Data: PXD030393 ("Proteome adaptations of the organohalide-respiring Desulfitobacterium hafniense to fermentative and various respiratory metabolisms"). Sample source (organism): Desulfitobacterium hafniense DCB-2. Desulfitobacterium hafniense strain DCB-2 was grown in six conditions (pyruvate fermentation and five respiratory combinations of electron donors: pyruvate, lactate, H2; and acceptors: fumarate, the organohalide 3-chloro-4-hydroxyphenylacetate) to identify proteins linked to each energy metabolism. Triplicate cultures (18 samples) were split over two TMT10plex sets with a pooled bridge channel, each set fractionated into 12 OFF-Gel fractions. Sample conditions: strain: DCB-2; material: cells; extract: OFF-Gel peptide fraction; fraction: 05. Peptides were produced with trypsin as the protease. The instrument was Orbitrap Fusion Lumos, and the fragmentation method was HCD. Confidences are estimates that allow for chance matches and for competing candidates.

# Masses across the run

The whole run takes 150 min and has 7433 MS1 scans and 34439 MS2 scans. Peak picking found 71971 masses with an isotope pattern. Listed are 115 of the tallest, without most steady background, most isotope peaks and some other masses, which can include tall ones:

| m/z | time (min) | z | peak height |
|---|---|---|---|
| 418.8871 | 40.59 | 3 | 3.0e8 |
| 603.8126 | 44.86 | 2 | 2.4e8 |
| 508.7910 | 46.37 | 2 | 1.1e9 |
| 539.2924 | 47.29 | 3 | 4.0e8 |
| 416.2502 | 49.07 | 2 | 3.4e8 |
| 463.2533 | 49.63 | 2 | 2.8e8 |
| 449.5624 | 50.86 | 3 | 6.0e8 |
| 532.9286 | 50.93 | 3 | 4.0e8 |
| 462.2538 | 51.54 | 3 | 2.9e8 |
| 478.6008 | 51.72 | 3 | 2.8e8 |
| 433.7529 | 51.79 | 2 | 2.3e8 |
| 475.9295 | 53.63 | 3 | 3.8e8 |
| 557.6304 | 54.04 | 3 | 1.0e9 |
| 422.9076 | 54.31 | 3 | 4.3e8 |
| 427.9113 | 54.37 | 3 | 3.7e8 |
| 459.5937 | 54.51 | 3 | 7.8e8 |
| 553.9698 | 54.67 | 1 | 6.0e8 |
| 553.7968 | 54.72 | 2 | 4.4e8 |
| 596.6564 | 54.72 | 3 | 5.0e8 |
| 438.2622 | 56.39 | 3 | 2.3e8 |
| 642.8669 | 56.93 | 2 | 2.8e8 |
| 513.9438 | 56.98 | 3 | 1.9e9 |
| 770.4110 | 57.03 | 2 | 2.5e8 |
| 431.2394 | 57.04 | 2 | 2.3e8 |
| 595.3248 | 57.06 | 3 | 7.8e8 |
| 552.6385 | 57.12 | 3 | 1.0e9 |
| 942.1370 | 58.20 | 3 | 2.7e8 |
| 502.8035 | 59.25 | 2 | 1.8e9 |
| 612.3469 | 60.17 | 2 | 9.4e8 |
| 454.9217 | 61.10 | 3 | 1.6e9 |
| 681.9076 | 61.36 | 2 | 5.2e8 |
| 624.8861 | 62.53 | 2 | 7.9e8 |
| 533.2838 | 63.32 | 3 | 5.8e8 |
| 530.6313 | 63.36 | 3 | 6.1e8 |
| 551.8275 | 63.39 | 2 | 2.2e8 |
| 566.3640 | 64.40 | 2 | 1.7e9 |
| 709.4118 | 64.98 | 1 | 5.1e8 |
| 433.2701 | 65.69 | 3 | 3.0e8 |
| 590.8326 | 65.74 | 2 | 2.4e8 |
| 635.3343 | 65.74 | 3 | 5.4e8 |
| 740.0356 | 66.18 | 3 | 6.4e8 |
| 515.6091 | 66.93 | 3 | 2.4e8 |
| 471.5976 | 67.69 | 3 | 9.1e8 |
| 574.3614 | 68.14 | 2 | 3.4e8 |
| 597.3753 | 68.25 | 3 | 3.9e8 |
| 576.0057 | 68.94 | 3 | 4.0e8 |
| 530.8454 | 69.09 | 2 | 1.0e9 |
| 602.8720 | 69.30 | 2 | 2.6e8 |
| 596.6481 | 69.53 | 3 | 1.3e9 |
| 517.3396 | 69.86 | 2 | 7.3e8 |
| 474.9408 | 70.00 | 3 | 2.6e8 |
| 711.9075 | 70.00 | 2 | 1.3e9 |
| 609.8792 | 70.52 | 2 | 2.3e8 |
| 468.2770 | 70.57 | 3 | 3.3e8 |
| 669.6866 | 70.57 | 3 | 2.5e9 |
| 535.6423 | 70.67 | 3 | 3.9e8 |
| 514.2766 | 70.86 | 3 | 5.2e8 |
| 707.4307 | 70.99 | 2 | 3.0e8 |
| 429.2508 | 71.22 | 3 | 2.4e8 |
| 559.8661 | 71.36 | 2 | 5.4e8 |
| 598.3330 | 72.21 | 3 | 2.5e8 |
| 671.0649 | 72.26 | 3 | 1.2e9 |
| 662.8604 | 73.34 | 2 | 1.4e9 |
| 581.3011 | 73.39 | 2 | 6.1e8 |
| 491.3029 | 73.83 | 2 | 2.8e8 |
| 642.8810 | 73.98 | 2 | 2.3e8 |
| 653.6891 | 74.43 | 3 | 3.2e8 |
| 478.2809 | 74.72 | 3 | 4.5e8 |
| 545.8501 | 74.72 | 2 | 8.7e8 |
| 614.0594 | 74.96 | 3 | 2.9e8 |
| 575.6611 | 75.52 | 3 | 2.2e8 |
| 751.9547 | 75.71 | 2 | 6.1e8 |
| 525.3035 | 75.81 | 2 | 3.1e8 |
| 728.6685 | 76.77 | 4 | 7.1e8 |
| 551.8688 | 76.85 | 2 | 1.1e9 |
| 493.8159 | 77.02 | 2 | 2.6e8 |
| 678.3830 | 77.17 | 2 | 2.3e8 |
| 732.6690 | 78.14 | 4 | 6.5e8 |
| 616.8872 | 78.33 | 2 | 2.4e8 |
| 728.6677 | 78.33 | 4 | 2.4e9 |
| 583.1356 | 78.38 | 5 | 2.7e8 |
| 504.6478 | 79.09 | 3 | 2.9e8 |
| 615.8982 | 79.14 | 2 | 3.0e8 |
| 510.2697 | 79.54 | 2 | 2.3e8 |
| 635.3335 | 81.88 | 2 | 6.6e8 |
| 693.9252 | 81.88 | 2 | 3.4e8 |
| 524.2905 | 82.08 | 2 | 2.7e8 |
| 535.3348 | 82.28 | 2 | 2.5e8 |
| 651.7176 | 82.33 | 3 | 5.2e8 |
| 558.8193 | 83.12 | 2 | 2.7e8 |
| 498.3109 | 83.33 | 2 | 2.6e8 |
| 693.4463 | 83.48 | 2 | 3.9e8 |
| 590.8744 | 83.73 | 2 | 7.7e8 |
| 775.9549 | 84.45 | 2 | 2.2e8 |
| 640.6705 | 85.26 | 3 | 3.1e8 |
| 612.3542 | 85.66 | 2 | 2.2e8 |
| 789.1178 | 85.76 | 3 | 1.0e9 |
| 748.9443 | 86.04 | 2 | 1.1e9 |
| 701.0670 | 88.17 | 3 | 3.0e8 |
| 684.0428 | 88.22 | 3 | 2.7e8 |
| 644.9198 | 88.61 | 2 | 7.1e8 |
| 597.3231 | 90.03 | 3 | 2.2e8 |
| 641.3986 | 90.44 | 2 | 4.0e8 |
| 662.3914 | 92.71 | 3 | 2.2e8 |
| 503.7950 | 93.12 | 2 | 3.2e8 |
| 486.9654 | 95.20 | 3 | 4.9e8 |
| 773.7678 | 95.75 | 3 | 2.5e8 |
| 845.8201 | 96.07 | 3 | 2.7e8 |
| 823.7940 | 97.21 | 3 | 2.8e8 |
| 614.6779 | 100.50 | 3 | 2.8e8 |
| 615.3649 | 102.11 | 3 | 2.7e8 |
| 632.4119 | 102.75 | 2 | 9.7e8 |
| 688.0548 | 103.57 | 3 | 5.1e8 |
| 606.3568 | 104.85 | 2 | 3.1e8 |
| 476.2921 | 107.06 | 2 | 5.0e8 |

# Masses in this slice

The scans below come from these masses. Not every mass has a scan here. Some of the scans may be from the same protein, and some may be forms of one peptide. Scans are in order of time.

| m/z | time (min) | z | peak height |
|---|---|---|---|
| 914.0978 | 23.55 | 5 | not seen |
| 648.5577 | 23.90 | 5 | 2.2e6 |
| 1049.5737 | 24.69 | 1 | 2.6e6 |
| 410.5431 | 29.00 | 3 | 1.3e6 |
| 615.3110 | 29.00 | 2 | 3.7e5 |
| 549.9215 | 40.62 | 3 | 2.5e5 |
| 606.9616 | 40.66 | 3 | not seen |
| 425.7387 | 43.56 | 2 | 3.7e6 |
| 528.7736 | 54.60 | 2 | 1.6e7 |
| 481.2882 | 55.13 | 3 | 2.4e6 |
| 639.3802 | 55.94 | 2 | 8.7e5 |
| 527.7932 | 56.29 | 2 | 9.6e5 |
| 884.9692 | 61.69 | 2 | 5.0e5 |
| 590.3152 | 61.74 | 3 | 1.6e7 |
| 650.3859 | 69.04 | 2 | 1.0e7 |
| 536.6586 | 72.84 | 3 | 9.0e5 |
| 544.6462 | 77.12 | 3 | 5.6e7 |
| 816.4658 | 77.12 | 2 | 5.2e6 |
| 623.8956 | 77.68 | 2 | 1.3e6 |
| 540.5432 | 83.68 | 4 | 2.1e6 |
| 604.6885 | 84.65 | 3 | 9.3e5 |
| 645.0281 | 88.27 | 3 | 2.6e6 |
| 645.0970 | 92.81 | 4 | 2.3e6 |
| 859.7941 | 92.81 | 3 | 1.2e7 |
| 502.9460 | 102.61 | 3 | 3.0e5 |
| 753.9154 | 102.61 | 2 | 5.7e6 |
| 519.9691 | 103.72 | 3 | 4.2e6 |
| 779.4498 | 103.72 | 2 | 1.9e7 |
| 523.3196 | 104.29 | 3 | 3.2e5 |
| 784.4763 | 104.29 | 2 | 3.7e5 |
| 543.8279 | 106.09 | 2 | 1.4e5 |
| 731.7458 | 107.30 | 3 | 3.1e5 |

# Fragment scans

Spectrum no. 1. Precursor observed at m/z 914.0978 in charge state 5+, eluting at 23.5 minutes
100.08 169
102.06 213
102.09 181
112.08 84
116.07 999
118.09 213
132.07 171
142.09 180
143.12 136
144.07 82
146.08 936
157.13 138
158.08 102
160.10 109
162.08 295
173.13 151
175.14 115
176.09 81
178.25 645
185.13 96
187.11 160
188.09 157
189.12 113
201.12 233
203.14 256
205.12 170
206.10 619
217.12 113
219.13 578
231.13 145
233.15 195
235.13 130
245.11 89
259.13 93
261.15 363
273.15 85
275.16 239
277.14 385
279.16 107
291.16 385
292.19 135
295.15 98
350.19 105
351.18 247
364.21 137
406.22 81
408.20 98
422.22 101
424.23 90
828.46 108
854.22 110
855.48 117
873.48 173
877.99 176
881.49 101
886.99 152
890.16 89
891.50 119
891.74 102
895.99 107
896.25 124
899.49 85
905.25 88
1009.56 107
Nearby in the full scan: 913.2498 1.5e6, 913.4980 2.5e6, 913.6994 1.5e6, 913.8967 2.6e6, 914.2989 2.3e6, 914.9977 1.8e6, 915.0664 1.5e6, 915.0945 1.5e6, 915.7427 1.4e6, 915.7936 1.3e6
Annotation: no assignments
Sequences that fit: no confident match

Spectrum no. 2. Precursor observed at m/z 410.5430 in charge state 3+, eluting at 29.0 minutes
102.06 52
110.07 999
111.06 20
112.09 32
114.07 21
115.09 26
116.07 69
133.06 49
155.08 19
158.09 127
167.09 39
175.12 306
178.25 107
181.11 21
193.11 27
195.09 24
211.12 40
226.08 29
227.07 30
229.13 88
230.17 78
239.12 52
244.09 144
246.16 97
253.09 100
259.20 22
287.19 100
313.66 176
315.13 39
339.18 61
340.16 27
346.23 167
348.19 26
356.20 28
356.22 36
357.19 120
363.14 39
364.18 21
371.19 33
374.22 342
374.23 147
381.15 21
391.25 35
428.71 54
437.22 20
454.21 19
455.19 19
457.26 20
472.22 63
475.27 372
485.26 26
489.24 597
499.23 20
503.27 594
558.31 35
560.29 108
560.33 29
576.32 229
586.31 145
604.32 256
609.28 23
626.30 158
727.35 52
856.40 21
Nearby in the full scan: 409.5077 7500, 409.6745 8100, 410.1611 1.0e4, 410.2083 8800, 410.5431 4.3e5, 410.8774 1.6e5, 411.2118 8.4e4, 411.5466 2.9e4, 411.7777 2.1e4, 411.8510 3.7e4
Annotation: 175.12 [y1+], 246.16 [y2+], 374.22 [y3+], 489.24 [y4+], 626.30 [y5+], 313.66 [y5++], 727.35 [y6+], 364.18 [y6++], 472.22 [y8++], 287.19 [b1+], 374.23 [b2+], 503.27 [b3+], 604.32 [b4+], 371.19 [b5++], 856.40 [b6+], 428.71 [b6++], 158.09 [y1-NH3+], 229.13 [y2-NH3+], 356.20 [y3-H2O+], 357.19 [y3-NH3+], 609.28 [y5-NH3+], 356.22 [b2-H2O+], 485.26 [b3-H2O+], 586.31 [b4-H2O+], 259.20 [a1+], 346.23 [a2+], 475.27 [a3+], 576.32 [a4+], 211.12 [int. TH-CO], 239.12 [int. TH], 244.09 [int. DQ], 253.09 [int. HD], 315.13 [int. DQA], 381.15 [int. HDQ], 455.19 [int. SETH], 102.06 [Imm-E], 110.07 [Imm-H], 112.09 [Imm-R-NH3], 230.17 [cleaved tag]
Sequences that fit:
- [TMT6plex]-GSETHDQAR (very high, 99%)
From: Orotidine 5'-phosphate decarboxylase (pyrF, B8FT07)

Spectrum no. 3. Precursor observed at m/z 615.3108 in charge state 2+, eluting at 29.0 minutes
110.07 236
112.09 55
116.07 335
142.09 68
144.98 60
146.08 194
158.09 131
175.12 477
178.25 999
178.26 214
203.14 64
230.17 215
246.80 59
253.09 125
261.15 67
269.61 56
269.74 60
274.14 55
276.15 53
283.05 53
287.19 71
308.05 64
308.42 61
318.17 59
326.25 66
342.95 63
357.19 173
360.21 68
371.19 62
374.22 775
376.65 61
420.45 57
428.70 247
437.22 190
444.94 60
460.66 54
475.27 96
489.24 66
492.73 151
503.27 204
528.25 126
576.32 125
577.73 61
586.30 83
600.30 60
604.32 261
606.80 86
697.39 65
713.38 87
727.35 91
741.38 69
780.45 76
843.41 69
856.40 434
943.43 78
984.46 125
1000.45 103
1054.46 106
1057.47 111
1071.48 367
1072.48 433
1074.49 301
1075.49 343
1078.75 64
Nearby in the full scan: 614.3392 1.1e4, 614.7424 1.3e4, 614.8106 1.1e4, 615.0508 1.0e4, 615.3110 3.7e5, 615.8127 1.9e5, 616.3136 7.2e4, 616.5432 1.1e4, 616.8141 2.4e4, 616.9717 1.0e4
Same neutral mass as scan 2, in a different charge state and at about the same time. The peaks in common include scan 2's b4+, b5++, b6+, b6++, y1+, y3+, y4+ and y6+.
Annotation: 175.12 [y1+], 374.22 [y3+], 489.24 [y4+], 727.35 [y6+], 943.43 [y8+], 287.19 [b1+], 503.27 [b3+], 604.32 [b4+], 741.38 [b5+], 371.19 [b5++], 856.40 [b6+], 428.70 [b6++], 984.46 [b7+], 492.73 [b7++], 528.25 [b8++], 158.09 [y1-NH3+], 357.19 [y3-NH3+], 586.30 [b4-H2O+], 475.27 [a3+], 576.32 [a4+], 713.38 [a5+], 606.80 [prec-NH3++], 253.09 [int. HD], 110.07 [Imm-H], 112.09 [Imm-R-NH3], 230.17 [cleaved tag]
Sequences that fit:
- [TMT6plex]-GSETHDQAR (high, 95%)
From: Orotidine 5'-phosphate decarboxylase (pyrF, B8FT07)

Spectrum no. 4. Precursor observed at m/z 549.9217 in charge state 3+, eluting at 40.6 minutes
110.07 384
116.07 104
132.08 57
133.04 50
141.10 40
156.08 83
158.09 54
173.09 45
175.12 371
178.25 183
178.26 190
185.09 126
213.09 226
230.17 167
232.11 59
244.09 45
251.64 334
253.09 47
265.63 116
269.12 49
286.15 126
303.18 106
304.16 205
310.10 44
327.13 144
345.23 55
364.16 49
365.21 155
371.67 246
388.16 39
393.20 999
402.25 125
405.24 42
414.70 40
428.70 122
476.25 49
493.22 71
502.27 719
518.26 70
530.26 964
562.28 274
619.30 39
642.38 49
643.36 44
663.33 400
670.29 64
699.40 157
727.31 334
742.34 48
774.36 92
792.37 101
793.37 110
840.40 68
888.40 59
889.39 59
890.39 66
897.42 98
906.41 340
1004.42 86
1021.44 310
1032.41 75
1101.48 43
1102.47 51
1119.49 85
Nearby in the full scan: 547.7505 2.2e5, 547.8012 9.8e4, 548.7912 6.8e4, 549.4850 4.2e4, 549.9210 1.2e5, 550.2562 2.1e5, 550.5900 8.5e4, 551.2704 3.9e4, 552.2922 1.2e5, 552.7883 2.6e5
Annotation: 175.12 [y1+], 303.18 [y2+], 402.25 [y3+], 562.28 [y4+], 663.33 [y5+], 792.37 [y6+], 906.41 [y7+], 1021.44 [y8+], 393.20 [b1+], 530.26 [b2+], 265.63 [b2++], 742.34 [b4+], 371.67 [b4++], 428.70 [b5++], 493.22 [b6++], 158.09 [y1-NH3+], 286.15 [y2-NH3+], 774.36 [y6-H2O+], 888.40 [y7-H2O+], 889.39 [y7-NH3+], 1004.42 [y8-NH3+], 365.21 [a1+], 502.27 [a2+], 185.09 [int. PD-CO], 213.09 [int. PD], 244.09 [int. NE], 327.13 [int. PDN], 388.16 [int. C[Carbamidomethyl]VQ], 110.07 [Imm-H], 133.04 [Imm-C(cam)], 230.17 [cleaved tag], 890.39 [y7-NH3+ M+1]
Sequences that fit:
- [TMT6plex]-M[Dioxidation]HPDNETC[Carbamidomethyl]VQR (high, 90%)
From: Uncharacterized protein (Dhaf_4669, B8FXR5)

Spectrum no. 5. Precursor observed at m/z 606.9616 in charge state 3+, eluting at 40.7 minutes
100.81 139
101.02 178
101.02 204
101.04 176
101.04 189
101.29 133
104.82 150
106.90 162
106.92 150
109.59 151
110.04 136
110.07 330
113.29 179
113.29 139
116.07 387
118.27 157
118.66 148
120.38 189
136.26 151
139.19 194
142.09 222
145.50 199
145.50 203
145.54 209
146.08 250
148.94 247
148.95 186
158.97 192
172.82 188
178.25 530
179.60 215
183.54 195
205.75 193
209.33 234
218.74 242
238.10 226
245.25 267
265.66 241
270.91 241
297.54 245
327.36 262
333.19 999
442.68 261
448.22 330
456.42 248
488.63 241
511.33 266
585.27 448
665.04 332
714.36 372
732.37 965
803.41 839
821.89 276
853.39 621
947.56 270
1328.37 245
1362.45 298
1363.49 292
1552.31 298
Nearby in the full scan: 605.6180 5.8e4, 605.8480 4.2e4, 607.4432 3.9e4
Annotation: 333.19 [y3+], 448.22 [y4+], 585.27 [y5+], 732.37 [b5+], 803.41 [b6+], 853.39 [y8-CH4SO+], 714.36 [b5-H2O+], 110.07 [Imm-H]
Sequences that fit:
- [TMT6plex]-QETGSAVNAM[Oxidation]HDGTR (moderate, 75%)
From: Methyl-accepting chemotaxis sensory transducer (Dhaf_1373, B8G2B1), if the peptide is right

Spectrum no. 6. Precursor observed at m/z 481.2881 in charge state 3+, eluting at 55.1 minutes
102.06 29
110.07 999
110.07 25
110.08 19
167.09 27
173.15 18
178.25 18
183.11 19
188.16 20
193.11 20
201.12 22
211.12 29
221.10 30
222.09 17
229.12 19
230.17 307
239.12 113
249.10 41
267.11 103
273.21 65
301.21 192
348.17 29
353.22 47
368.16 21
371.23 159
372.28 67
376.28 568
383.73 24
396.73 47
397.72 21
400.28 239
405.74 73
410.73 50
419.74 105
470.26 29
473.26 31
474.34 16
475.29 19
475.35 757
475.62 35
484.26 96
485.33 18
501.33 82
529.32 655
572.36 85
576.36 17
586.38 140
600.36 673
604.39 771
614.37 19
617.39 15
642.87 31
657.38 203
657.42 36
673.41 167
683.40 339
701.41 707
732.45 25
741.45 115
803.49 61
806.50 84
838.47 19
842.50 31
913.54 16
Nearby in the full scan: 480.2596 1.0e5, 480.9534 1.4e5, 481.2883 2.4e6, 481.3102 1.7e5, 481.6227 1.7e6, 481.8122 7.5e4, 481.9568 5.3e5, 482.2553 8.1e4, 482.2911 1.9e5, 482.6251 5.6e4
Annotation: 376.28 [y1+], 475.35 [y2+], 604.39 [y3+], 741.45 [y4+], 371.23 [y4++], 842.50 [y5+], 913.54 [y6+], 301.21 [b1+], 400.28 [b2+], 529.32 [b3+], 600.36 [b4+], 701.41 [b5+], 838.47 [b6+], 419.74 [b6++], 484.26 [b7++], 586.38 [y3-H2O+], 683.40 [b5-H2O+], 410.73 [b6-H2O++], 273.21 [a1+], 372.28 [a2+], 501.33 [a3+], 572.36 [a4+], 673.41 [a5+], 475.29 [prec-H2O+++], 201.12 [int. VQ[Deamidated]-CO], 211.12 [int. TH-CO], 221.10 [int. TH-H2O], 229.12 [int. VQ[Deamidated]], 239.12 [int. TH], 249.10 [int. HE-H2O], 267.11 [int. HE], 368.16 [int. THE], 102.06 [Imm-E], 110.07 [Imm-H], 230.17 [cleaved tag]
Sequences that fit:
- [TMT6plex]-AVQ[Deamidated]ATHEVK[TMT6plex] (very high, 99%)
From: Orotidine 5'-phosphate decarboxylase (pyrF, B8FT07)

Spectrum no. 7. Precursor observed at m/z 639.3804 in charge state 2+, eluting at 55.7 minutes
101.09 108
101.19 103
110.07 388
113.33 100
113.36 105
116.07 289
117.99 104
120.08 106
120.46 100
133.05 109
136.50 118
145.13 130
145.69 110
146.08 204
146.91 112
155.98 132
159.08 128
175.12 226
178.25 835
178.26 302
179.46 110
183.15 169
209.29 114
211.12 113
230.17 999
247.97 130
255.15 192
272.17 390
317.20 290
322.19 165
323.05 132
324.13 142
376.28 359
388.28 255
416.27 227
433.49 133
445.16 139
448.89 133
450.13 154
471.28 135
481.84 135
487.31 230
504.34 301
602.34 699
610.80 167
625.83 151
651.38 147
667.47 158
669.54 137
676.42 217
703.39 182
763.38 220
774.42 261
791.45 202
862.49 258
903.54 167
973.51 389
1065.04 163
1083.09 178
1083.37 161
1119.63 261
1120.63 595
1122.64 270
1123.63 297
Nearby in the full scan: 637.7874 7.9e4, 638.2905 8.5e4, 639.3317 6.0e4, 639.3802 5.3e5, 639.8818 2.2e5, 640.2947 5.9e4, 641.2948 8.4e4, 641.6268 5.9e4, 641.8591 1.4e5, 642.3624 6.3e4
Annotation: 376.28 [y1+], 504.34 [y2+], 676.42 [y4+], 791.45 [y5+], 862.49 [y6+], 317.20 [b1+], 416.27 [b2+], 487.31 [b3+], 602.34 [b4+], 703.39 [b5+], 774.42 [b6+], 388.28 [a2+], 230.17 [cleaved tag]
Sequences that fit:
- [TMT6plex]-SVADTAQK[TMT6plex] (very high, 99%)
From: Metal dependent phosphohydrolase (Dhaf_4392, B8FVJ5)

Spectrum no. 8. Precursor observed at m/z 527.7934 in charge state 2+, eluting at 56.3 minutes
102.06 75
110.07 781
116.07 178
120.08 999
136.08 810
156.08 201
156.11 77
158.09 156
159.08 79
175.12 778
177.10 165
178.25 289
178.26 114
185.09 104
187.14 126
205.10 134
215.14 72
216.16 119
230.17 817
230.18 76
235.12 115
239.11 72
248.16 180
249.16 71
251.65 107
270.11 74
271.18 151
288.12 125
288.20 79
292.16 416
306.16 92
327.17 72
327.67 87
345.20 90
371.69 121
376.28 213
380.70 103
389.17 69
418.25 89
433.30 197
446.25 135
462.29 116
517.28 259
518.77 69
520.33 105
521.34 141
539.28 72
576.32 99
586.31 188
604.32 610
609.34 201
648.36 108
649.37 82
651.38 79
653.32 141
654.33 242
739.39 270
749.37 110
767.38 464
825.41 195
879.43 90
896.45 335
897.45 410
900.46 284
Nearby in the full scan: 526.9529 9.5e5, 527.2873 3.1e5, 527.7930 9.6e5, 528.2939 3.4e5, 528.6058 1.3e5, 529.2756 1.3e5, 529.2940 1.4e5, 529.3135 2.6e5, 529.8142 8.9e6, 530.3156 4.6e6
Annotation: 175.12 [y1+], 288.20 [y2+], 609.34 [y5+], 446.25 [b2+], 517.28 [b3+], 604.32 [b4+], 767.38 [b5+], 158.09 [y1-NH3+], 271.18 [y2-NH3+], 586.31 [b4-H2O+], 749.37 [b5-H2O+], 418.25 [a2+], 576.32 [a4+], 739.39 [a5+], 270.11 [int. EAS-H2O], 288.12 [int. EAS], 102.06 [Imm-E], 136.08 [Imm-Y], 230.17 [cleaved tag]
Sequences that fit:
- [TMT6plex]-SEASYIR (very high, 98%)
From: Metal dependent phosphohydrolase (Dhaf_4392, B8FVJ5)

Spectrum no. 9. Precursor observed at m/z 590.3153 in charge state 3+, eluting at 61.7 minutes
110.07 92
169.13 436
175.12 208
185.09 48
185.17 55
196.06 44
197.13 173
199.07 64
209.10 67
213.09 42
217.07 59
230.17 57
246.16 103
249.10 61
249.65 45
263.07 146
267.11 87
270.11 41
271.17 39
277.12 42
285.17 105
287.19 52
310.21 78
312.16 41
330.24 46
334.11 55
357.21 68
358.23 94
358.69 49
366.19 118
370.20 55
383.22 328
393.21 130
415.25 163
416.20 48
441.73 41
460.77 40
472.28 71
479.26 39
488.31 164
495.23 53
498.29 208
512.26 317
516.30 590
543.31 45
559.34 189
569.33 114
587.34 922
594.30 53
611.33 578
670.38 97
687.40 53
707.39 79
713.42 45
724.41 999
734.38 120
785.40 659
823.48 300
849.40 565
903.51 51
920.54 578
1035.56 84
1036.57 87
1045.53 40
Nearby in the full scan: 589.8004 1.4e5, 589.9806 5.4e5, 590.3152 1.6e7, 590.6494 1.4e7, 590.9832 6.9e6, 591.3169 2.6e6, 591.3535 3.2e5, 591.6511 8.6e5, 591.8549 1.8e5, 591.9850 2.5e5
Annotation: 175.12 [y1+], 246.16 [y2+], 383.22 [y3+], 512.26 [y4+], 611.33 [y5+], 724.41 [y6+], 823.48 [y7+], 920.54 [y8+], 460.77 [y8++], 1035.56 [y9+], 287.19 [b1+], 358.23 [b2+], 415.25 [b3+], 516.30 [b4+], 587.34 [b5+], 734.38 [b6+], 849.40 [b7+], 1045.53 [b9+], 366.19 [y3-NH3+], 495.23 [y4-NH3+], 594.30 [y5-NH3+], 707.39 [y6-NH3+], 903.51 [y8-NH3+], 498.29 [b4-H2O+], 569.33 [b5-H2O+], 670.38 [b6-CH4SO+], 785.40 [b7-CH4SO+], 330.24 [a2+], 488.31 [a4+], 559.34 [a5+], 169.13 [int. PV-CO], 185.09 [int. DP-CO], 197.13 [int. PV], 209.10 [int. HA], 213.09 [int. DP], 249.10 [int. EH-H2O], 263.07 [int. M[Oxidation]D], 267.11 [int. EH], 310.21 [int. PVL], 312.16 [int. DPV], 334.11 [int. AM[Oxidation]D], 479.26 [int. LVEH], 110.07 [Imm-H], 230.17 [cleaved tag], 1036.57 [y9+ M+1]
Sequences that fit:
- [TMT6plex]-GAGTAM[Oxidation]DPVLVEHAR (very high, 99%)
From: Metal dependent phosphohydrolase (Dhaf_4392, B8FVJ5)

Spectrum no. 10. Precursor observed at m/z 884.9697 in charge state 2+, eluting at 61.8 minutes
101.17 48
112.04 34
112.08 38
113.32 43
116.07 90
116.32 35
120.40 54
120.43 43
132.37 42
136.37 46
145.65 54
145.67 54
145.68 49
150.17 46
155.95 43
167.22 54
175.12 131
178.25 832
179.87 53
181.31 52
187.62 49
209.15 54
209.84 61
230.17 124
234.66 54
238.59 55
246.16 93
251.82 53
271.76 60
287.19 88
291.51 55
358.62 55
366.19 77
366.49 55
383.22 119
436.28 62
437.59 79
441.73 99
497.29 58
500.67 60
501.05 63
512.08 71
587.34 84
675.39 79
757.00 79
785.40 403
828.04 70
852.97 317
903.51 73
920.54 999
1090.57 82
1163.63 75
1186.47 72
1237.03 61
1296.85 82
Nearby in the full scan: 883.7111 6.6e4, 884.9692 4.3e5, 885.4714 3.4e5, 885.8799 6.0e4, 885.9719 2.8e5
The same neutral mass as scan 9, in a different charge state and at about the same time. The peaks in common include scan 9's b1+, b5+, y1+, y2+, y3+ and y8+.
Annotation: 175.12 [y1+], 246.16 [y2+], 383.22 [y3+], 920.54 [y8+], 287.19 [b1+], 587.34 [b5+], 366.19 [y3-NH3+], 903.51 [y8-NH3+], 785.40 [b7-CH4SO+], 852.97 [prec-CH4SO++], 675.39 [int. PVLVEH], 230.17 [cleaved tag]
Sequences that fit:
- [TMT6plex]-GAGTAM[Oxidation]DPVLVEHAR (high, 90%)
From: Metal dependent phosphohydrolase (Dhaf_4392, B8FVJ5)

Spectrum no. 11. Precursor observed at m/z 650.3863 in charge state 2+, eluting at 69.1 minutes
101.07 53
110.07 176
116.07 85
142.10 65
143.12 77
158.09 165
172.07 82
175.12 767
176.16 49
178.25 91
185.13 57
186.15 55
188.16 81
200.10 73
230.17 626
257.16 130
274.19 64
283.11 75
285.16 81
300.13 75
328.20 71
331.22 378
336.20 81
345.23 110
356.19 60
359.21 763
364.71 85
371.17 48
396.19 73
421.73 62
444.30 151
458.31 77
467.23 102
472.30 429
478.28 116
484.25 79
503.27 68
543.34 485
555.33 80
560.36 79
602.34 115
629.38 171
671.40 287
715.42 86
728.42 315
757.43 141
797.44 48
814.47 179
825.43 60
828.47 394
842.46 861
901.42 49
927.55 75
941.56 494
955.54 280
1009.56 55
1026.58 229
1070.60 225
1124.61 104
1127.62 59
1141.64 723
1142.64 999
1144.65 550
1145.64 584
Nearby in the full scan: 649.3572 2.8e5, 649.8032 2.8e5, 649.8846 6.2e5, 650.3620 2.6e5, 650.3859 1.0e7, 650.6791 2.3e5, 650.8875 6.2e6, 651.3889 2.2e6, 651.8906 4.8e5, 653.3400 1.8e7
Annotation: 175.12 [y1+], 274.19 [y2+], 345.23 [y3+], 458.31 [y4+], 629.38 [y6+], 757.43 [y7+], 828.47 [y8+], 941.56 [y9+], 359.21 [b1+], 472.30 [b2+], 543.34 [b3+], 671.40 [b4+], 728.42 [b5+], 842.46 [b6+], 955.54 [b7+], 1026.58 [b8+], 158.09 [y1-NH3+], 257.16 [y2-NH3+], 328.20 [y3-NH3+], 555.33 [y5-NH3+], 825.43 [b6-NH3+], 1009.56 [b8-NH3+], 331.22 [a1+], 444.30 [a2+], 814.47 [a6+], 927.55 [a7+], 172.07 [int. GN], 185.13 [int. IA], 200.10 [int. AQ], 285.16 [int. GNL], 300.13 [int. QGN], 356.19 [int. GNLA], 371.17 [int. AQGN], 101.07 [Imm-Q], 230.17 [cleaved tag]
Sequences that fit:
- [TMT6plex]-EIAQGNLAVR (very high, 99%)
From: Methyl-accepting chemotaxis sensory transducer (Dhaf_1373, B8G2B1)

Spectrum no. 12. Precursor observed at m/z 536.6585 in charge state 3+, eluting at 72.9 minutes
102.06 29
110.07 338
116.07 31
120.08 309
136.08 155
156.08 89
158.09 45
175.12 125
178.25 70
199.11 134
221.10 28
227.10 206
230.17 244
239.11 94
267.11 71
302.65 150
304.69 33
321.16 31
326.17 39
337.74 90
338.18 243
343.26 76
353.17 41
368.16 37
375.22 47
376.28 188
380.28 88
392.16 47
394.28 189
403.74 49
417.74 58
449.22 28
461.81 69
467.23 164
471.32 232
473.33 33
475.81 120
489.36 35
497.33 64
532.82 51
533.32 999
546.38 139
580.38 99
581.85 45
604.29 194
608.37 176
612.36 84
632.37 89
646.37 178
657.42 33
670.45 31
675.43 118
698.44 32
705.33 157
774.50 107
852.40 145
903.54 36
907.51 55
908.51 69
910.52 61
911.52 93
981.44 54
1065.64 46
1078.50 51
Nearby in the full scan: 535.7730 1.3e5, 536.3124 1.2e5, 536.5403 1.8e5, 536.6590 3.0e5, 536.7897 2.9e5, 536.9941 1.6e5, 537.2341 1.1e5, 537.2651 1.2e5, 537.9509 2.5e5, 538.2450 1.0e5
Annotation: 376.28 [y1+], 489.36 [y2+], 546.38 [y3+], 675.43 [y4+], 774.50 [y5+], 903.54 [y6+], 343.26 [b1+], 471.32 [b2+], 608.37 [b3+], 304.69 [b3++], 417.74 [b5++], 657.42 [y4-H2O+], 580.38 [a3+], 326.17 [int. PEV], 102.06 [Imm-E], 110.07 [Imm-H], 230.17 [cleaved tag]
Sequences that fit:
- [TMT6plex]-LQHPEVEGLK[TMT6plex] (very high, 99%)
From: Uroporphyrinogen decarboxylase (URO-D) domain-containing protein (Dhaf_3885, B8FSB3)

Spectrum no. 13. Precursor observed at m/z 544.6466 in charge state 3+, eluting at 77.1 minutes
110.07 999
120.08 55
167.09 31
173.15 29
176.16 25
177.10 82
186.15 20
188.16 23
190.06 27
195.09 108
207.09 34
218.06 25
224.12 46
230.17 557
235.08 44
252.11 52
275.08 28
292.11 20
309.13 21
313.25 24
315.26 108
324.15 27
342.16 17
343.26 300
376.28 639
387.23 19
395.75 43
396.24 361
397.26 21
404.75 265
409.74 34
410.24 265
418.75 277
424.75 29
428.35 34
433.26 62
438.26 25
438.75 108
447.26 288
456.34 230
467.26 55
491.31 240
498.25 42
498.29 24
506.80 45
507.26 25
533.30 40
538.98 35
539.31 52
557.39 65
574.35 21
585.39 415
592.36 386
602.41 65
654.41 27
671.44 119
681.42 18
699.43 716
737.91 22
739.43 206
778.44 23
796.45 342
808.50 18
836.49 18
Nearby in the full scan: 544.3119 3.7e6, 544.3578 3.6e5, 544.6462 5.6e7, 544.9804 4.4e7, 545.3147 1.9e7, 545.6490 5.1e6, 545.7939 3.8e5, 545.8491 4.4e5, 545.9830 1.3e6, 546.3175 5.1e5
Annotation: 376.28 [y1+], 491.31 [y2+], 592.36 [y3+], 739.43 [y4+], 796.45 [y5+], 467.26 [y6++], 343.26 [b1+], 456.34 [b2+], 585.39 [b3+], 699.43 [b4+], 836.49 [b5+], 418.75 [b5++], 447.26 [b6++], 574.35 [y3-H2O+], 778.44 [y5-H2O+], 681.42 [b4-H2O+], 409.74 [b5-H2O++], 410.24 [b5-NH3++], 438.26 [b6-H2O++], 438.75 [b6-NH3++], 315.26 [a1+], 428.35 [a2+], 557.39 [a3+], 671.44 [a4+], 808.50 [a5+], 538.98 [prec-NH3+++], 167.09 [int. HG-CO], 195.09 [int. HG], 224.12 [int. NH-CO], 252.11 [int. NH], 309.13 [int. NHG], 342.16 [int. HGF], 110.07 [Imm-H], 120.08 [Imm-F], 230.17 [cleaved tag], 539.31 [prec-NH3+++ M+1]
Sequences that fit:
- [TMT6plex]-LLENHGFTDK[TMT6plex] (very high, 99%)
From: Uncharacterized protein (Dhaf_4669, B8FXR5)

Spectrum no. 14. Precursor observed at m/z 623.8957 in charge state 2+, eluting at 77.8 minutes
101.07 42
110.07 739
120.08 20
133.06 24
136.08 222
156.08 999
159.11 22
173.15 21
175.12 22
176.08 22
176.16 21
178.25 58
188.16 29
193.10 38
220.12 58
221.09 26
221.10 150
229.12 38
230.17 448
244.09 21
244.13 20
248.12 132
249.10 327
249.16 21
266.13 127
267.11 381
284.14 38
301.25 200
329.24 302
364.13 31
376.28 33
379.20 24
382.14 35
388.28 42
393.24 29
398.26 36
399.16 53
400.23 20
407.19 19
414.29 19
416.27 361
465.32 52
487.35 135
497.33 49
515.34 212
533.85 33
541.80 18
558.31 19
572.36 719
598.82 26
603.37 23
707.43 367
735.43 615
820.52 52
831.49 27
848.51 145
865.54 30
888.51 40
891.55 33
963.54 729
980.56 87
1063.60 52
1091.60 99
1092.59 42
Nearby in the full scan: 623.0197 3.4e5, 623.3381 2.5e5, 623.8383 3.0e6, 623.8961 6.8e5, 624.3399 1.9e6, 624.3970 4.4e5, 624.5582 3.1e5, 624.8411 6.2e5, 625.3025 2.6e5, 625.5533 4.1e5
Annotation: 376.28 [y1+], 414.29 [b2+], 230.17 [cleaved tag]
Sequences that fit:
- [TMT6plex]-IASLGAEK[TMT6plex] (high, 85%)
From: Alanine dehydrogenase (Dhaf_2068, B8FRW7)

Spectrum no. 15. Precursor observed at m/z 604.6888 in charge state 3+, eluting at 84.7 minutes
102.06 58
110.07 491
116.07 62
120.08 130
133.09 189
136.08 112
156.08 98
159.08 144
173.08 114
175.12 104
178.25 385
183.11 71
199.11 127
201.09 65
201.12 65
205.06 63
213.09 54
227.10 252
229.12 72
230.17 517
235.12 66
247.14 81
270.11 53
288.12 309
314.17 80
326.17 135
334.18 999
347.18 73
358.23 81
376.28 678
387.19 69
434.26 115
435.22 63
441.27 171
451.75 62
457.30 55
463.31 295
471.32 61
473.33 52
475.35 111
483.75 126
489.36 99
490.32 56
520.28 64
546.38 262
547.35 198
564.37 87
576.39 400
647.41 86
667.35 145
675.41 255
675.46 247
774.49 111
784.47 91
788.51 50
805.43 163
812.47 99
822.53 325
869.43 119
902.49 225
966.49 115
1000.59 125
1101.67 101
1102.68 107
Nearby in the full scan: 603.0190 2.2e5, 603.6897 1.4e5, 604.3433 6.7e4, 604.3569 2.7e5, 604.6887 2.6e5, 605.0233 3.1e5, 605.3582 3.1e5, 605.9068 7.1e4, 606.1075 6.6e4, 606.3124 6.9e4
Relative to scan 12, this peptide measures about 204.09 Da heavier. Shared peaks include that scan's y1+, y2+, y3+ and y5+. Shifted by that mass: that scan's b1+ to 547.35 (b3+ here), b2+ to 675.41 (b4+ here), b3+ to 812.47 (b5+ here).
Annotation: 376.28 [y1+], 489.36 [y2+], 546.38 [y3+], 774.49 [y5+], 1000.59 [y7+], 434.26 [b2+], 547.35 [b3+], 675.41 [b4+], 812.47 [b5+], 647.41 [a4+], 784.47 [a5+], 326.17 [int. PEV], 102.06 [Imm-E], 110.07 [Imm-H], 120.08 [Imm-F], 230.17 [cleaved tag]
Sequences that fit:
- [TMT6plex]-GFLQHPEVEGLK[TMT6plex] (very high, 99%)
From: Uroporphyrinogen decarboxylase (URO-D) domain-containing protein (Dhaf_3885, B8FSB3)

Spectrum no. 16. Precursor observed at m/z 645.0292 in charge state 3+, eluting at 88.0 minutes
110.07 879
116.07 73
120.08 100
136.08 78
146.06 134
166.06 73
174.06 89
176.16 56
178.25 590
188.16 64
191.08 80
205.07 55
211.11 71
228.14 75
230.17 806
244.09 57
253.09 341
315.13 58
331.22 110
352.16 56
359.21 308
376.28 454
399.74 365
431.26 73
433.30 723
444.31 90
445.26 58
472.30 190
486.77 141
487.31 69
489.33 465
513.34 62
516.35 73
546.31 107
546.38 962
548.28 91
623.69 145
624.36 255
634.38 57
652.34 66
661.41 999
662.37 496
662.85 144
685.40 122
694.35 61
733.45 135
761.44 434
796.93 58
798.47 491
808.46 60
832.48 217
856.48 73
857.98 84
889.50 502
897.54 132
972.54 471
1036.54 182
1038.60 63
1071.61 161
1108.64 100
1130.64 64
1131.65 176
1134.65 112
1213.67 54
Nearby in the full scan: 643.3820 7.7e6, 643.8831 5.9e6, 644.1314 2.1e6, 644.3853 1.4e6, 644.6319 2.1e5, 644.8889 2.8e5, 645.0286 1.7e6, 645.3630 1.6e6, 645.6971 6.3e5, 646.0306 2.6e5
Annotation: 376.28 [y1+], 433.30 [y2+], 546.38 [y3+], 661.41 [y4+], 798.47 [y5+], 399.74 [y5++], 897.54 [y6+], 359.21 [b1+], 472.30 [b2+], 662.37 [b3+], 761.44 [b4+], 832.48 [b5+], 889.50 [b6+], 1036.54 [b7+], 694.35 [b10++], 1108.64 [y9-CH4SO+], 972.54 [b7-CH4SO+], 1071.61 [b8-CH4SO+], 331.22 [a1+], 444.31 [a2+], 634.38 [a3+], 733.45 [a4+], 623.69 [prec-CH4SO+++], 205.07 [int. GM[Oxidation]], 228.14 [int. VAG], 253.09 [int. HD], 352.16 [int. VHD], 110.07 [Imm-H], 230.17 [cleaved tag]
Sequences that fit:
- [TMT6plex]-EIW[Trp->Kynurenin]VAGM[Oxidation]VHDLGK[TMT6plex] (high, 90%)
From: Metal dependent phosphohydrolase (Dhaf_4392, B8FVJ5)

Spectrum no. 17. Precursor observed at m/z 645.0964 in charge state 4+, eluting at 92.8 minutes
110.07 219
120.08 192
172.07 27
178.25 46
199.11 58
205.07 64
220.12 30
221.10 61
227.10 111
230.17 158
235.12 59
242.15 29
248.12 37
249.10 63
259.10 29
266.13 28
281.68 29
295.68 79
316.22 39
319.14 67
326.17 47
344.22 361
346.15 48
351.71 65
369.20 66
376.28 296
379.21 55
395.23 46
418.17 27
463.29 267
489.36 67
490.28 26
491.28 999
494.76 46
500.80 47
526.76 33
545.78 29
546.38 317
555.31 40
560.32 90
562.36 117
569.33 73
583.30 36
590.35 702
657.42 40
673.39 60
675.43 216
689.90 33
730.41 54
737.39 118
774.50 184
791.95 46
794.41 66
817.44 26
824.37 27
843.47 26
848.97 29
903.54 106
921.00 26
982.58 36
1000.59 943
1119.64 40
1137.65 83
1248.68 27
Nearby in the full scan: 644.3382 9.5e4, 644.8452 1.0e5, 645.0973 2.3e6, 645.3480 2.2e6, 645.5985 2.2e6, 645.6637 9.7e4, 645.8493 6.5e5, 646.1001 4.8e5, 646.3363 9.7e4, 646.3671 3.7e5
Compared with scan 15, this peptide measures about 765.31 Da heavier. Recurring here: that scan's y1+, y2+, y3+, y5+ and y7+.
Annotation: 376.28 [y1+], 489.36 [y2+], 546.38 [y3+], 675.43 [y4+], 774.50 [y5+], 903.54 [y6+], 1000.59 [y7+], 500.80 [y7++], 1137.65 [y8+], 569.33 [y8++], 689.90 [y10++], 791.95 [y12++], 848.97 [y13++], 921.00 [y15++], 344.22 [b1+], 491.28 [b2+], 590.35 [b3+], 737.39 [b4+], 794.41 [b5+], 657.42 [y4-H2O+], 982.58 [y7-H2O+], 1119.64 [y8-H2O+], 560.32 [y8-H2O++], 1248.68 [y9-NH3+], 673.39 [b4-CH4SO+], 730.41 [b5-CH4SO+], 817.44 [b6-CH4SO+], 316.22 [a1+], 463.29 [a2+], 562.36 [a3+], 172.07 [int. NG], 199.11 [int. PE-CO], 205.07 [int. M[Oxidation]G], 227.10 [int. PE], 235.12 [int. HP], 242.15 [int. LQ], 259.10 [int. GSN], 266.13 [int. QH], 319.14 [int. NGF], 326.17 [int. PEV], 379.21 [int. LQH], 110.07 [Imm-H], 120.08 [Imm-F], 230.17 [cleaved tag]
Sequences that fit:
- [TMT6plex]-NFVM[Oxidation]GSNGFLQHPEVEGLK[TMT6plex] (very high, 99%)
From: Uroporphyrinogen decarboxylase (URO-D) domain-containing protein (Dhaf_3885, B8FSB3)

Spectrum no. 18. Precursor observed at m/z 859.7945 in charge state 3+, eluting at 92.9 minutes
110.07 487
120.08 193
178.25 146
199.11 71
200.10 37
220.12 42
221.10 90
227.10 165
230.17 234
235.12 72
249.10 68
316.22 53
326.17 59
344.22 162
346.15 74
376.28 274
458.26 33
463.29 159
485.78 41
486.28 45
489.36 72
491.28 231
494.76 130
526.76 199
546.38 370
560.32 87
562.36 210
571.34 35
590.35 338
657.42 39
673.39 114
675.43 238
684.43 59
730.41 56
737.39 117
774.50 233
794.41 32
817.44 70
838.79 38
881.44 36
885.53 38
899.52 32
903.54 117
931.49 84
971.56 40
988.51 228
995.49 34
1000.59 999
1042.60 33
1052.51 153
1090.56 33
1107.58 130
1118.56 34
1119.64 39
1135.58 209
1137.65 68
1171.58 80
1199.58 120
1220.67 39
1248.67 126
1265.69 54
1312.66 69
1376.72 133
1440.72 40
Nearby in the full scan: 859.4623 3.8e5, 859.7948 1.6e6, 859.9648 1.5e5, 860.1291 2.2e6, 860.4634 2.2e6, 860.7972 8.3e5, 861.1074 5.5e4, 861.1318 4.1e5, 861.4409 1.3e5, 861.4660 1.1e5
Same neutral mass as scan 17, in a different charge state and at about the same time. Shared peaks include that scan's y1+, y2+, y3+, y4+, y5+, y6+, y7+ and y8+.
Annotation: 376.28 [y1+], 489.36 [y2+], 546.38 [y3+], 675.43 [y4+], 774.50 [y5+], 903.54 [y6+], 1000.59 [y7+], 1137.65 [y8+], 344.22 [b1+], 491.28 [b2+], 590.35 [b3+], 737.39 [b4+], 794.41 [b5+], 881.44 [b6+], 995.49 [b7+], 1052.51 [b8+], 1199.58 [b9+], 1312.66 [b10+], 1440.72 [b11+], 657.42 [y4-H2O+], 885.53 [y6-H2O+], 1119.64 [y8-H2O+], 560.32 [y8-H2O++], 673.39 [b4-CH4SO+], 730.41 [b5-CH4SO+], 817.44 [b6-CH4SO+], 931.49 [b7-CH4SO+], 988.51 [b8-CH4SO+], 1135.58 [b9-CH4SO+], 1248.67 [b10-CH4SO+], 1376.72 [b11-CH4SO+], 316.22 [a1+], 463.29 [a2+], 562.36 [a3+], 1171.58 [a9+], 199.11 [int. PE-CO], 227.10 [int. PE], 235.12 [int. HP], 326.17 [int. PEV], 110.07 [Imm-H], 120.08 [Imm-F], 230.17 [cleaved tag]
Sequences that fit:
- [TMT6plex]-NFVM[Oxidation]GSNGFLQHPEVEGLK[TMT6plex] (very high, 99%)
From: Uroporphyrinogen decarboxylase (URO-D) domain-containing protein (Dhaf_3885, B8FSB3)

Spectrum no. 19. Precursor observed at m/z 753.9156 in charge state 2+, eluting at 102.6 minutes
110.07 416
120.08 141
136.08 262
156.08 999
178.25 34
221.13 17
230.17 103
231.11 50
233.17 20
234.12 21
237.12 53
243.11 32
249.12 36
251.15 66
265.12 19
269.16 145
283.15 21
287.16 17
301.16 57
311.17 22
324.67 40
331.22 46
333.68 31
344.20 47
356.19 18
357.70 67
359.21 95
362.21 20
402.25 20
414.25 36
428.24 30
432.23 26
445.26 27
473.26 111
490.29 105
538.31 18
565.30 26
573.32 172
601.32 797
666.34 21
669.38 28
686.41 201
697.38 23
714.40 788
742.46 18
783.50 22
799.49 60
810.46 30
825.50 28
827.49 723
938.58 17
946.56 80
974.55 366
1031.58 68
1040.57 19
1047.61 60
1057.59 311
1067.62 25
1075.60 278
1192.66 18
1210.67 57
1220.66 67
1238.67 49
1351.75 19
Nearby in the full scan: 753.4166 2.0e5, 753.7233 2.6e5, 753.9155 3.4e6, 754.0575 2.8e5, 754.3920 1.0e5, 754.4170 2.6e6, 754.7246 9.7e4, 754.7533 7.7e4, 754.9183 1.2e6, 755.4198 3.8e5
Annotation: 156.08 [y1+], 269.16 [y2+], 432.23 [y3+], 359.21 [b1+], 473.26 [b2+], 601.32 [b3+], 714.40 [b4+], 827.49 [b5+], 974.55 [b6+], 1075.60 [b7+], 1238.67 [b8+], 1351.75 [b9+], 251.15 [y2-H2O+], 697.38 [b4-NH3+], 810.46 [b5-NH3+], 1057.59 [b7-H2O+], 1220.66 [b8-H2O+], 331.22 [a1+], 445.26 [a2+], 573.32 [a3+], 686.41 [a4+], 799.49 [a5+], 946.56 [a6+], 1047.61 [a7+], 1210.67 [a8+], 221.13 [int. FT-CO], 231.11 [int. FT-H2O], 237.12 [int. TY-CO], 243.11 [int. NQ], 249.12 [int. FT], 265.12 [int. TY], 344.20 [int. LFT-H2O], 356.19 [int. NQI], 362.21 [int. LFT], 110.07 [Imm-H], 120.08 [Imm-F], 136.08 [Imm-Y], 230.17 [cleaved tag]
Sequences that fit:
- [TMT6plex]-ENQILFTYLH (very high, 99%)
From: Alanine dehydrogenase (Dhaf_2068, B8FRW7)

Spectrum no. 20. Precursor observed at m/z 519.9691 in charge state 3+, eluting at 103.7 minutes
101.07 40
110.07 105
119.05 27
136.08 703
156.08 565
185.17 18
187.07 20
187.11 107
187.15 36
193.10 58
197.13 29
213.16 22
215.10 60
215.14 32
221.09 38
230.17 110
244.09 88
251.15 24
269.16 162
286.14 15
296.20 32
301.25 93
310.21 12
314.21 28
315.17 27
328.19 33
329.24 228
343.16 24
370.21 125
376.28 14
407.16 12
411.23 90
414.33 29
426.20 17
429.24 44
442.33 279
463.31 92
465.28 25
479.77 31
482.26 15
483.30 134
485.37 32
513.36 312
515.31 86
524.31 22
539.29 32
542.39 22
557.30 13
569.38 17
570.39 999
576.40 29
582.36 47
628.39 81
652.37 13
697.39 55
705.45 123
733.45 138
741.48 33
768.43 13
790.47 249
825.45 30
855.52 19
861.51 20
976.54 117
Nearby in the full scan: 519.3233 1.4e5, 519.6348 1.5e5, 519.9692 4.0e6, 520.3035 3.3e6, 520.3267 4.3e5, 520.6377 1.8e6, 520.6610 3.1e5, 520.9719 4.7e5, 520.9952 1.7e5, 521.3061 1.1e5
Annotation: 156.08 [y1+], 269.16 [y2+], 370.21 [y3+], 483.30 [y4+], 582.36 [y5+], 697.39 [y6+], 768.43 [y7+], 825.45 [y8+], 329.24 [b1+], 442.33 [b2+], 513.36 [b3+], 570.39 [b4+], 733.45 [b5+], 790.47 [b6+], 861.51 [b7+], 976.54 [b8+], 251.15 [y2-H2O+], 465.28 [y4-H2O+], 301.25 [a1+], 414.33 [a2+], 485.37 [a3+], 542.39 [a4+], 705.45 [a5+], 185.17 [int. VL-CO], 187.07 [int. AD], 187.11 [int. DV-CO], 187.15 [int. LT-CO], 193.10 [int. GY-CO], 197.13 [int. LT-H2O], 213.16 [int. VL], 215.10 [int. DV], 215.14 [int. LT], 221.09 [int. GY], 244.09 [int. GAD], 286.14 [int. ADV], 296.20 [int. VLT-H2O], 314.21 [int. VLT], 328.19 [int. DVL], 343.16 [int. GADV], 407.16 [int. YGAD], 429.24 [int. DVLT], 110.07 [Imm-H], 136.08 [Imm-Y], 230.17 [cleaved tag]
Sequences that fit:
- [TMT6plex]-VLAGYGADVLTIH (very high, 99%)
From: Orotidine 5'-phosphate decarboxylase (pyrF, B8FT07)

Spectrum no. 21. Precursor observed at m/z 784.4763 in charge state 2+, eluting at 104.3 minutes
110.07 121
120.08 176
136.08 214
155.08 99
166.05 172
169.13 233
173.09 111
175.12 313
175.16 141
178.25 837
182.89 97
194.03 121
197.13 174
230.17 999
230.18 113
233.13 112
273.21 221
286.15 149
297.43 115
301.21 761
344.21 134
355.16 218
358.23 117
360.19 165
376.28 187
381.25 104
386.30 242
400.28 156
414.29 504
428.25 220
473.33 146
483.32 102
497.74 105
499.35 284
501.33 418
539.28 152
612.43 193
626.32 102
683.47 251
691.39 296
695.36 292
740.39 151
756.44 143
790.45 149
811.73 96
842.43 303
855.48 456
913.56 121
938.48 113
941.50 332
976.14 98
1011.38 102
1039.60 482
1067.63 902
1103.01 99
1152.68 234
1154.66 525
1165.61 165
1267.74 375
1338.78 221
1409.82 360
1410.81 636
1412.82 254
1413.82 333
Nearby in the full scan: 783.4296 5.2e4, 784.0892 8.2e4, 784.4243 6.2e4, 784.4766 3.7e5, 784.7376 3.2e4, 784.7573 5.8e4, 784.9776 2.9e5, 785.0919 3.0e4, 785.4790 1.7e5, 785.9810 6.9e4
Annotation: 175.12 [y1+], 913.56 [y8+], 1067.63 [y10+], 1154.66 [y11+], 1267.74 [y12+], 301.21 [b1+], 414.29 [b2+], 501.33 [b3+], 855.48 [b7+], 1039.60 [b9+], 1152.68 [b10+], 286.15 [y2-NH3+], 483.32 [b3-H2O+], 273.21 [a1+], 386.30 [a2+], 473.33 [a3+], 355.16 [int. PGEA], 539.28 [int. PGEALA], 230.17 [cleaved tag]
Sequences that fit:
- [TMT6plex]-ALSPGEALAIIQR (very high, 99%)
From: Metal dependent phosphohydrolase (Dhaf_4392, B8FVJ5)

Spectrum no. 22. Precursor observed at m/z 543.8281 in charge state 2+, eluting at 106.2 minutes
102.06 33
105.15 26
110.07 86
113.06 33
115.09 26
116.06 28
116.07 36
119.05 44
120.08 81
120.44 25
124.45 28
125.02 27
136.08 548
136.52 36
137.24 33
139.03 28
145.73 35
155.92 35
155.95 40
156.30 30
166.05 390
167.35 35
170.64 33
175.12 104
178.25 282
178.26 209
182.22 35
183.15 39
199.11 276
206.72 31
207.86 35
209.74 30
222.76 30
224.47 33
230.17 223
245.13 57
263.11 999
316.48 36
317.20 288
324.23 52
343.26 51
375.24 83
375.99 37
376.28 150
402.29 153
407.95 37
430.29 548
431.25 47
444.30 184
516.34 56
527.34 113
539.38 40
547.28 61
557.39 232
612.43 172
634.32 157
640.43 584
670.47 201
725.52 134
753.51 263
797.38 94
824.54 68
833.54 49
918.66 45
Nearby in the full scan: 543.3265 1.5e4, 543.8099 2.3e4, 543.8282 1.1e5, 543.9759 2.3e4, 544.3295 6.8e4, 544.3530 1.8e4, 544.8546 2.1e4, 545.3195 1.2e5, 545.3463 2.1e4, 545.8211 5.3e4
Annotation: 166.05 [y1+], 263.11 [y2+], 317.20 [b1+], 430.29 [b2+], 527.34 [b3+], 640.43 [b4+], 753.51 [b5+], 824.54 [b6+], 102.06 [y1-CH4SO+], 199.11 [y2-CH4SO+], 402.29 [a2+], 612.43 [a4+], 725.52 [a5+], 324.23 [int. LPL], 230.17 [cleaved tag]
Sequences that fit:
- [TMT6plex]-SLPLLAPM[Oxidation] (very high, 98%)
From: Alanine dehydrogenase (Dhaf_2068, B8FRW7)

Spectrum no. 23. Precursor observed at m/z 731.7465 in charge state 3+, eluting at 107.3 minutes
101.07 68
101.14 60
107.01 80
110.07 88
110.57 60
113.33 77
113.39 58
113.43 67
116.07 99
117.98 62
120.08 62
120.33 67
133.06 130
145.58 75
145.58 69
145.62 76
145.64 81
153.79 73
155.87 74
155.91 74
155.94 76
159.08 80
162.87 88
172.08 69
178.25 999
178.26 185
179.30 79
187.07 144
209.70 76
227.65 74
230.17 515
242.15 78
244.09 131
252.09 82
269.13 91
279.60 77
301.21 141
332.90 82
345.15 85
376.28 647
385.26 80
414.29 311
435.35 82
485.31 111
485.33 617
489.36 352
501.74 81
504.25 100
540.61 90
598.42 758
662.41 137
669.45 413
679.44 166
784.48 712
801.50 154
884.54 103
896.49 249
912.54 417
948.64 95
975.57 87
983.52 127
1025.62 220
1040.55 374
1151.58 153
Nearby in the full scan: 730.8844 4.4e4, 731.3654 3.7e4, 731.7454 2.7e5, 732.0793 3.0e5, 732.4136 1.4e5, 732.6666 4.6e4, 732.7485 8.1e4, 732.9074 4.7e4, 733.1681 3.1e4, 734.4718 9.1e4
Annotation: 376.28 [y1+], 489.36 [y2+], 679.44 [y3+], 896.49 [y5+], 983.52 [y6+], 1040.55 [y7+], 301.21 [b1+], 414.29 [b2+], 485.33 [b3+], 598.42 [b4+], 669.45 [b5+], 784.48 [b6+], 912.54 [b7+], 1025.62 [b8+], 662.41 [y3-NH3+], 1151.58 [y8-NH3+], 884.54 [a7+], 159.08 [int. AD-CO], 187.07 [int. AD], 242.15 [int. QL], 244.09 [int. DQ], 101.07 [Imm-Q], 230.17 [cleaved tag]
Sequences that fit:
- [TMT6plex]-ALALADQLQGSGC[Carbamidomethyl]W[Trp->Kynurenin]LK[TMT6plex] (high, 90%)
From: Orotidine 5'-phosphate decarboxylase (pyrF, B8FT07)

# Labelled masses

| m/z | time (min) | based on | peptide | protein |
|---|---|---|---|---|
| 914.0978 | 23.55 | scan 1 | unassigned | - |
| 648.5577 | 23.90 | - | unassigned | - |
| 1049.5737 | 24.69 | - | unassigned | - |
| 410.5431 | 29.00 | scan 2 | [TMT6plex]-GSETHDQAR | pyrF |
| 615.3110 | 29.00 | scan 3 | [TMT6plex]-GSETHDQAR | pyrF |
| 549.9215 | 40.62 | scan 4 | [TMT6plex]-M[Dioxidation]HPDNETC[Carbamidomethyl]VQR | Uncharacterized protein (B8FXR5) |
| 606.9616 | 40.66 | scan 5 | [TMT6plex]-QETGSAVNAM[Oxidation]HDGTR (uncertain) | Methyl-accepting chemotaxis sensory transducer (B8G2B1), if the peptide is right |
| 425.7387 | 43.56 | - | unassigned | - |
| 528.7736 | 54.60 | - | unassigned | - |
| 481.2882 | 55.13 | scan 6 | [TMT6plex]-AVQ[Deamidated]ATHEVK[TMT6plex] | pyrF |
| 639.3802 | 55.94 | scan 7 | [TMT6plex]-SVADTAQK[TMT6plex] | Metal dependent phosphohydrolase (B8FVJ5) |
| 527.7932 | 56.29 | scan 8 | [TMT6plex]-SEASYIR | Metal dependent phosphohydrolase (B8FVJ5) |
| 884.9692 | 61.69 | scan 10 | [TMT6plex]-GAGTAM[Oxidation]DPVLVEHAR | Metal dependent phosphohydrolase (B8FVJ5) |
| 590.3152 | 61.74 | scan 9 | [TMT6plex]-GAGTAM[Oxidation]DPVLVEHAR | Metal dependent phosphohydrolase (B8FVJ5) |
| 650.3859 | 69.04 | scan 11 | [TMT6plex]-EIAQGNLAVR | Methyl-accepting chemotaxis sensory transducer (B8G2B1) |
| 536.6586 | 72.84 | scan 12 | [TMT6plex]-LQHPEVEGLK[TMT6plex] | Uroporphyrinogen decarboxylase (URO-D) domain-containing protein (B8FSB3) |
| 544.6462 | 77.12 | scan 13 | [TMT6plex]-LLENHGFTDK[TMT6plex] | Uncharacterized protein (B8FXR5) |
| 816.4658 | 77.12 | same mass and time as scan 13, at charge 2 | [TMT6plex]-LLENHGFTDK[TMT6plex] | Uncharacterized protein (B8FXR5) |
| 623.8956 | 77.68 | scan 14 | [TMT6plex]-IASLGAEK[TMT6plex] | Alanine dehydrogenase (B8FRW7) |
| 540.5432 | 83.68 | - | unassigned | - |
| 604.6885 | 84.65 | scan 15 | [TMT6plex]-GFLQHPEVEGLK[TMT6plex] | Uroporphyrinogen decarboxylase (URO-D) domain-containing protein (B8FSB3) |
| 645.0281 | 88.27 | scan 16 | [TMT6plex]-EIW[Trp->Kynurenin]VAGM[Oxidation]VHDLGK[TMT6plex] | Metal dependent phosphohydrolase (B8FVJ5) |
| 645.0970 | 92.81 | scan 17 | [TMT6plex]-NFVM[Oxidation]GSNGFLQHPEVEGLK[TMT6plex] | Uroporphyrinogen decarboxylase (URO-D) domain-containing protein (B8FSB3) |
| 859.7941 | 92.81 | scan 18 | [TMT6plex]-NFVM[Oxidation]GSNGFLQHPEVEGLK[TMT6plex] | Uroporphyrinogen decarboxylase (URO-D) domain-containing protein (B8FSB3) |
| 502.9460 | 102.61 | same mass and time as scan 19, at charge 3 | [TMT6plex]-ENQILFTYLH | Alanine dehydrogenase (B8FRW7) |
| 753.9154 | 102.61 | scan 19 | [TMT6plex]-ENQILFTYLH | Alanine dehydrogenase (B8FRW7) |
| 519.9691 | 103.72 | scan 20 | [TMT6plex]-VLAGYGADVLTIH | pyrF |
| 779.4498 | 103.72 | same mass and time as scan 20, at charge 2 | [TMT6plex]-VLAGYGADVLTIH | pyrF |
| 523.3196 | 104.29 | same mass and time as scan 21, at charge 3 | [TMT6plex]-ALSPGEALAIIQR | Metal dependent phosphohydrolase (B8FVJ5) |
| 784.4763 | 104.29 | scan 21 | [TMT6plex]-ALSPGEALAIIQR | Metal dependent phosphohydrolase (B8FVJ5) |
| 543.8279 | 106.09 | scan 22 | [TMT6plex]-SLPLLAPM[Oxidation] | Alanine dehydrogenase (B8FRW7) |
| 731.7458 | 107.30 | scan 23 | [TMT6plex]-ALALADQLQGSGC[Carbamidomethyl]W[Trp->Kynurenin]LK[TMT6plex] | pyrF |

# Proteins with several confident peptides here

- Scans 2, 3, 6, 20 and 23: 4 peptides of Orotidine 5'-phosphate decarboxylase (pyrF, B8FT07). These scans cover residues 26-41, 84-96, 107-115 and 198-206 of its 242 residues.
- Scans 4 and 13: 2 peptides of Uncharacterized protein (Dhaf_4669, B8FXR5). These scans cover residues 1-11 and 97-106 of its 121 residues.
- Scans 7, 8, 9, 10, 16 and 21: 5 peptides of Metal dependent phosphohydrolase (Dhaf_4392, B8FVJ5). These scans cover residues 3-9, 251-258, 272-284 and 376-403 of its 407 residues.
- Scans 12, 15, 17 and 18: 3 peptides of Uroporphyrinogen decarboxylase (URO-D) domain-containing protein (Dhaf_3885, B8FSB3). These scans cover residues 87-105 of its 381 residues.
- Scans 14, 19 and 22: 3 peptides of Alanine dehydrogenase (Dhaf_2068, B8FRW7). These scans cover residues 87-96, 126-133 and 325-332 of its 371 residues.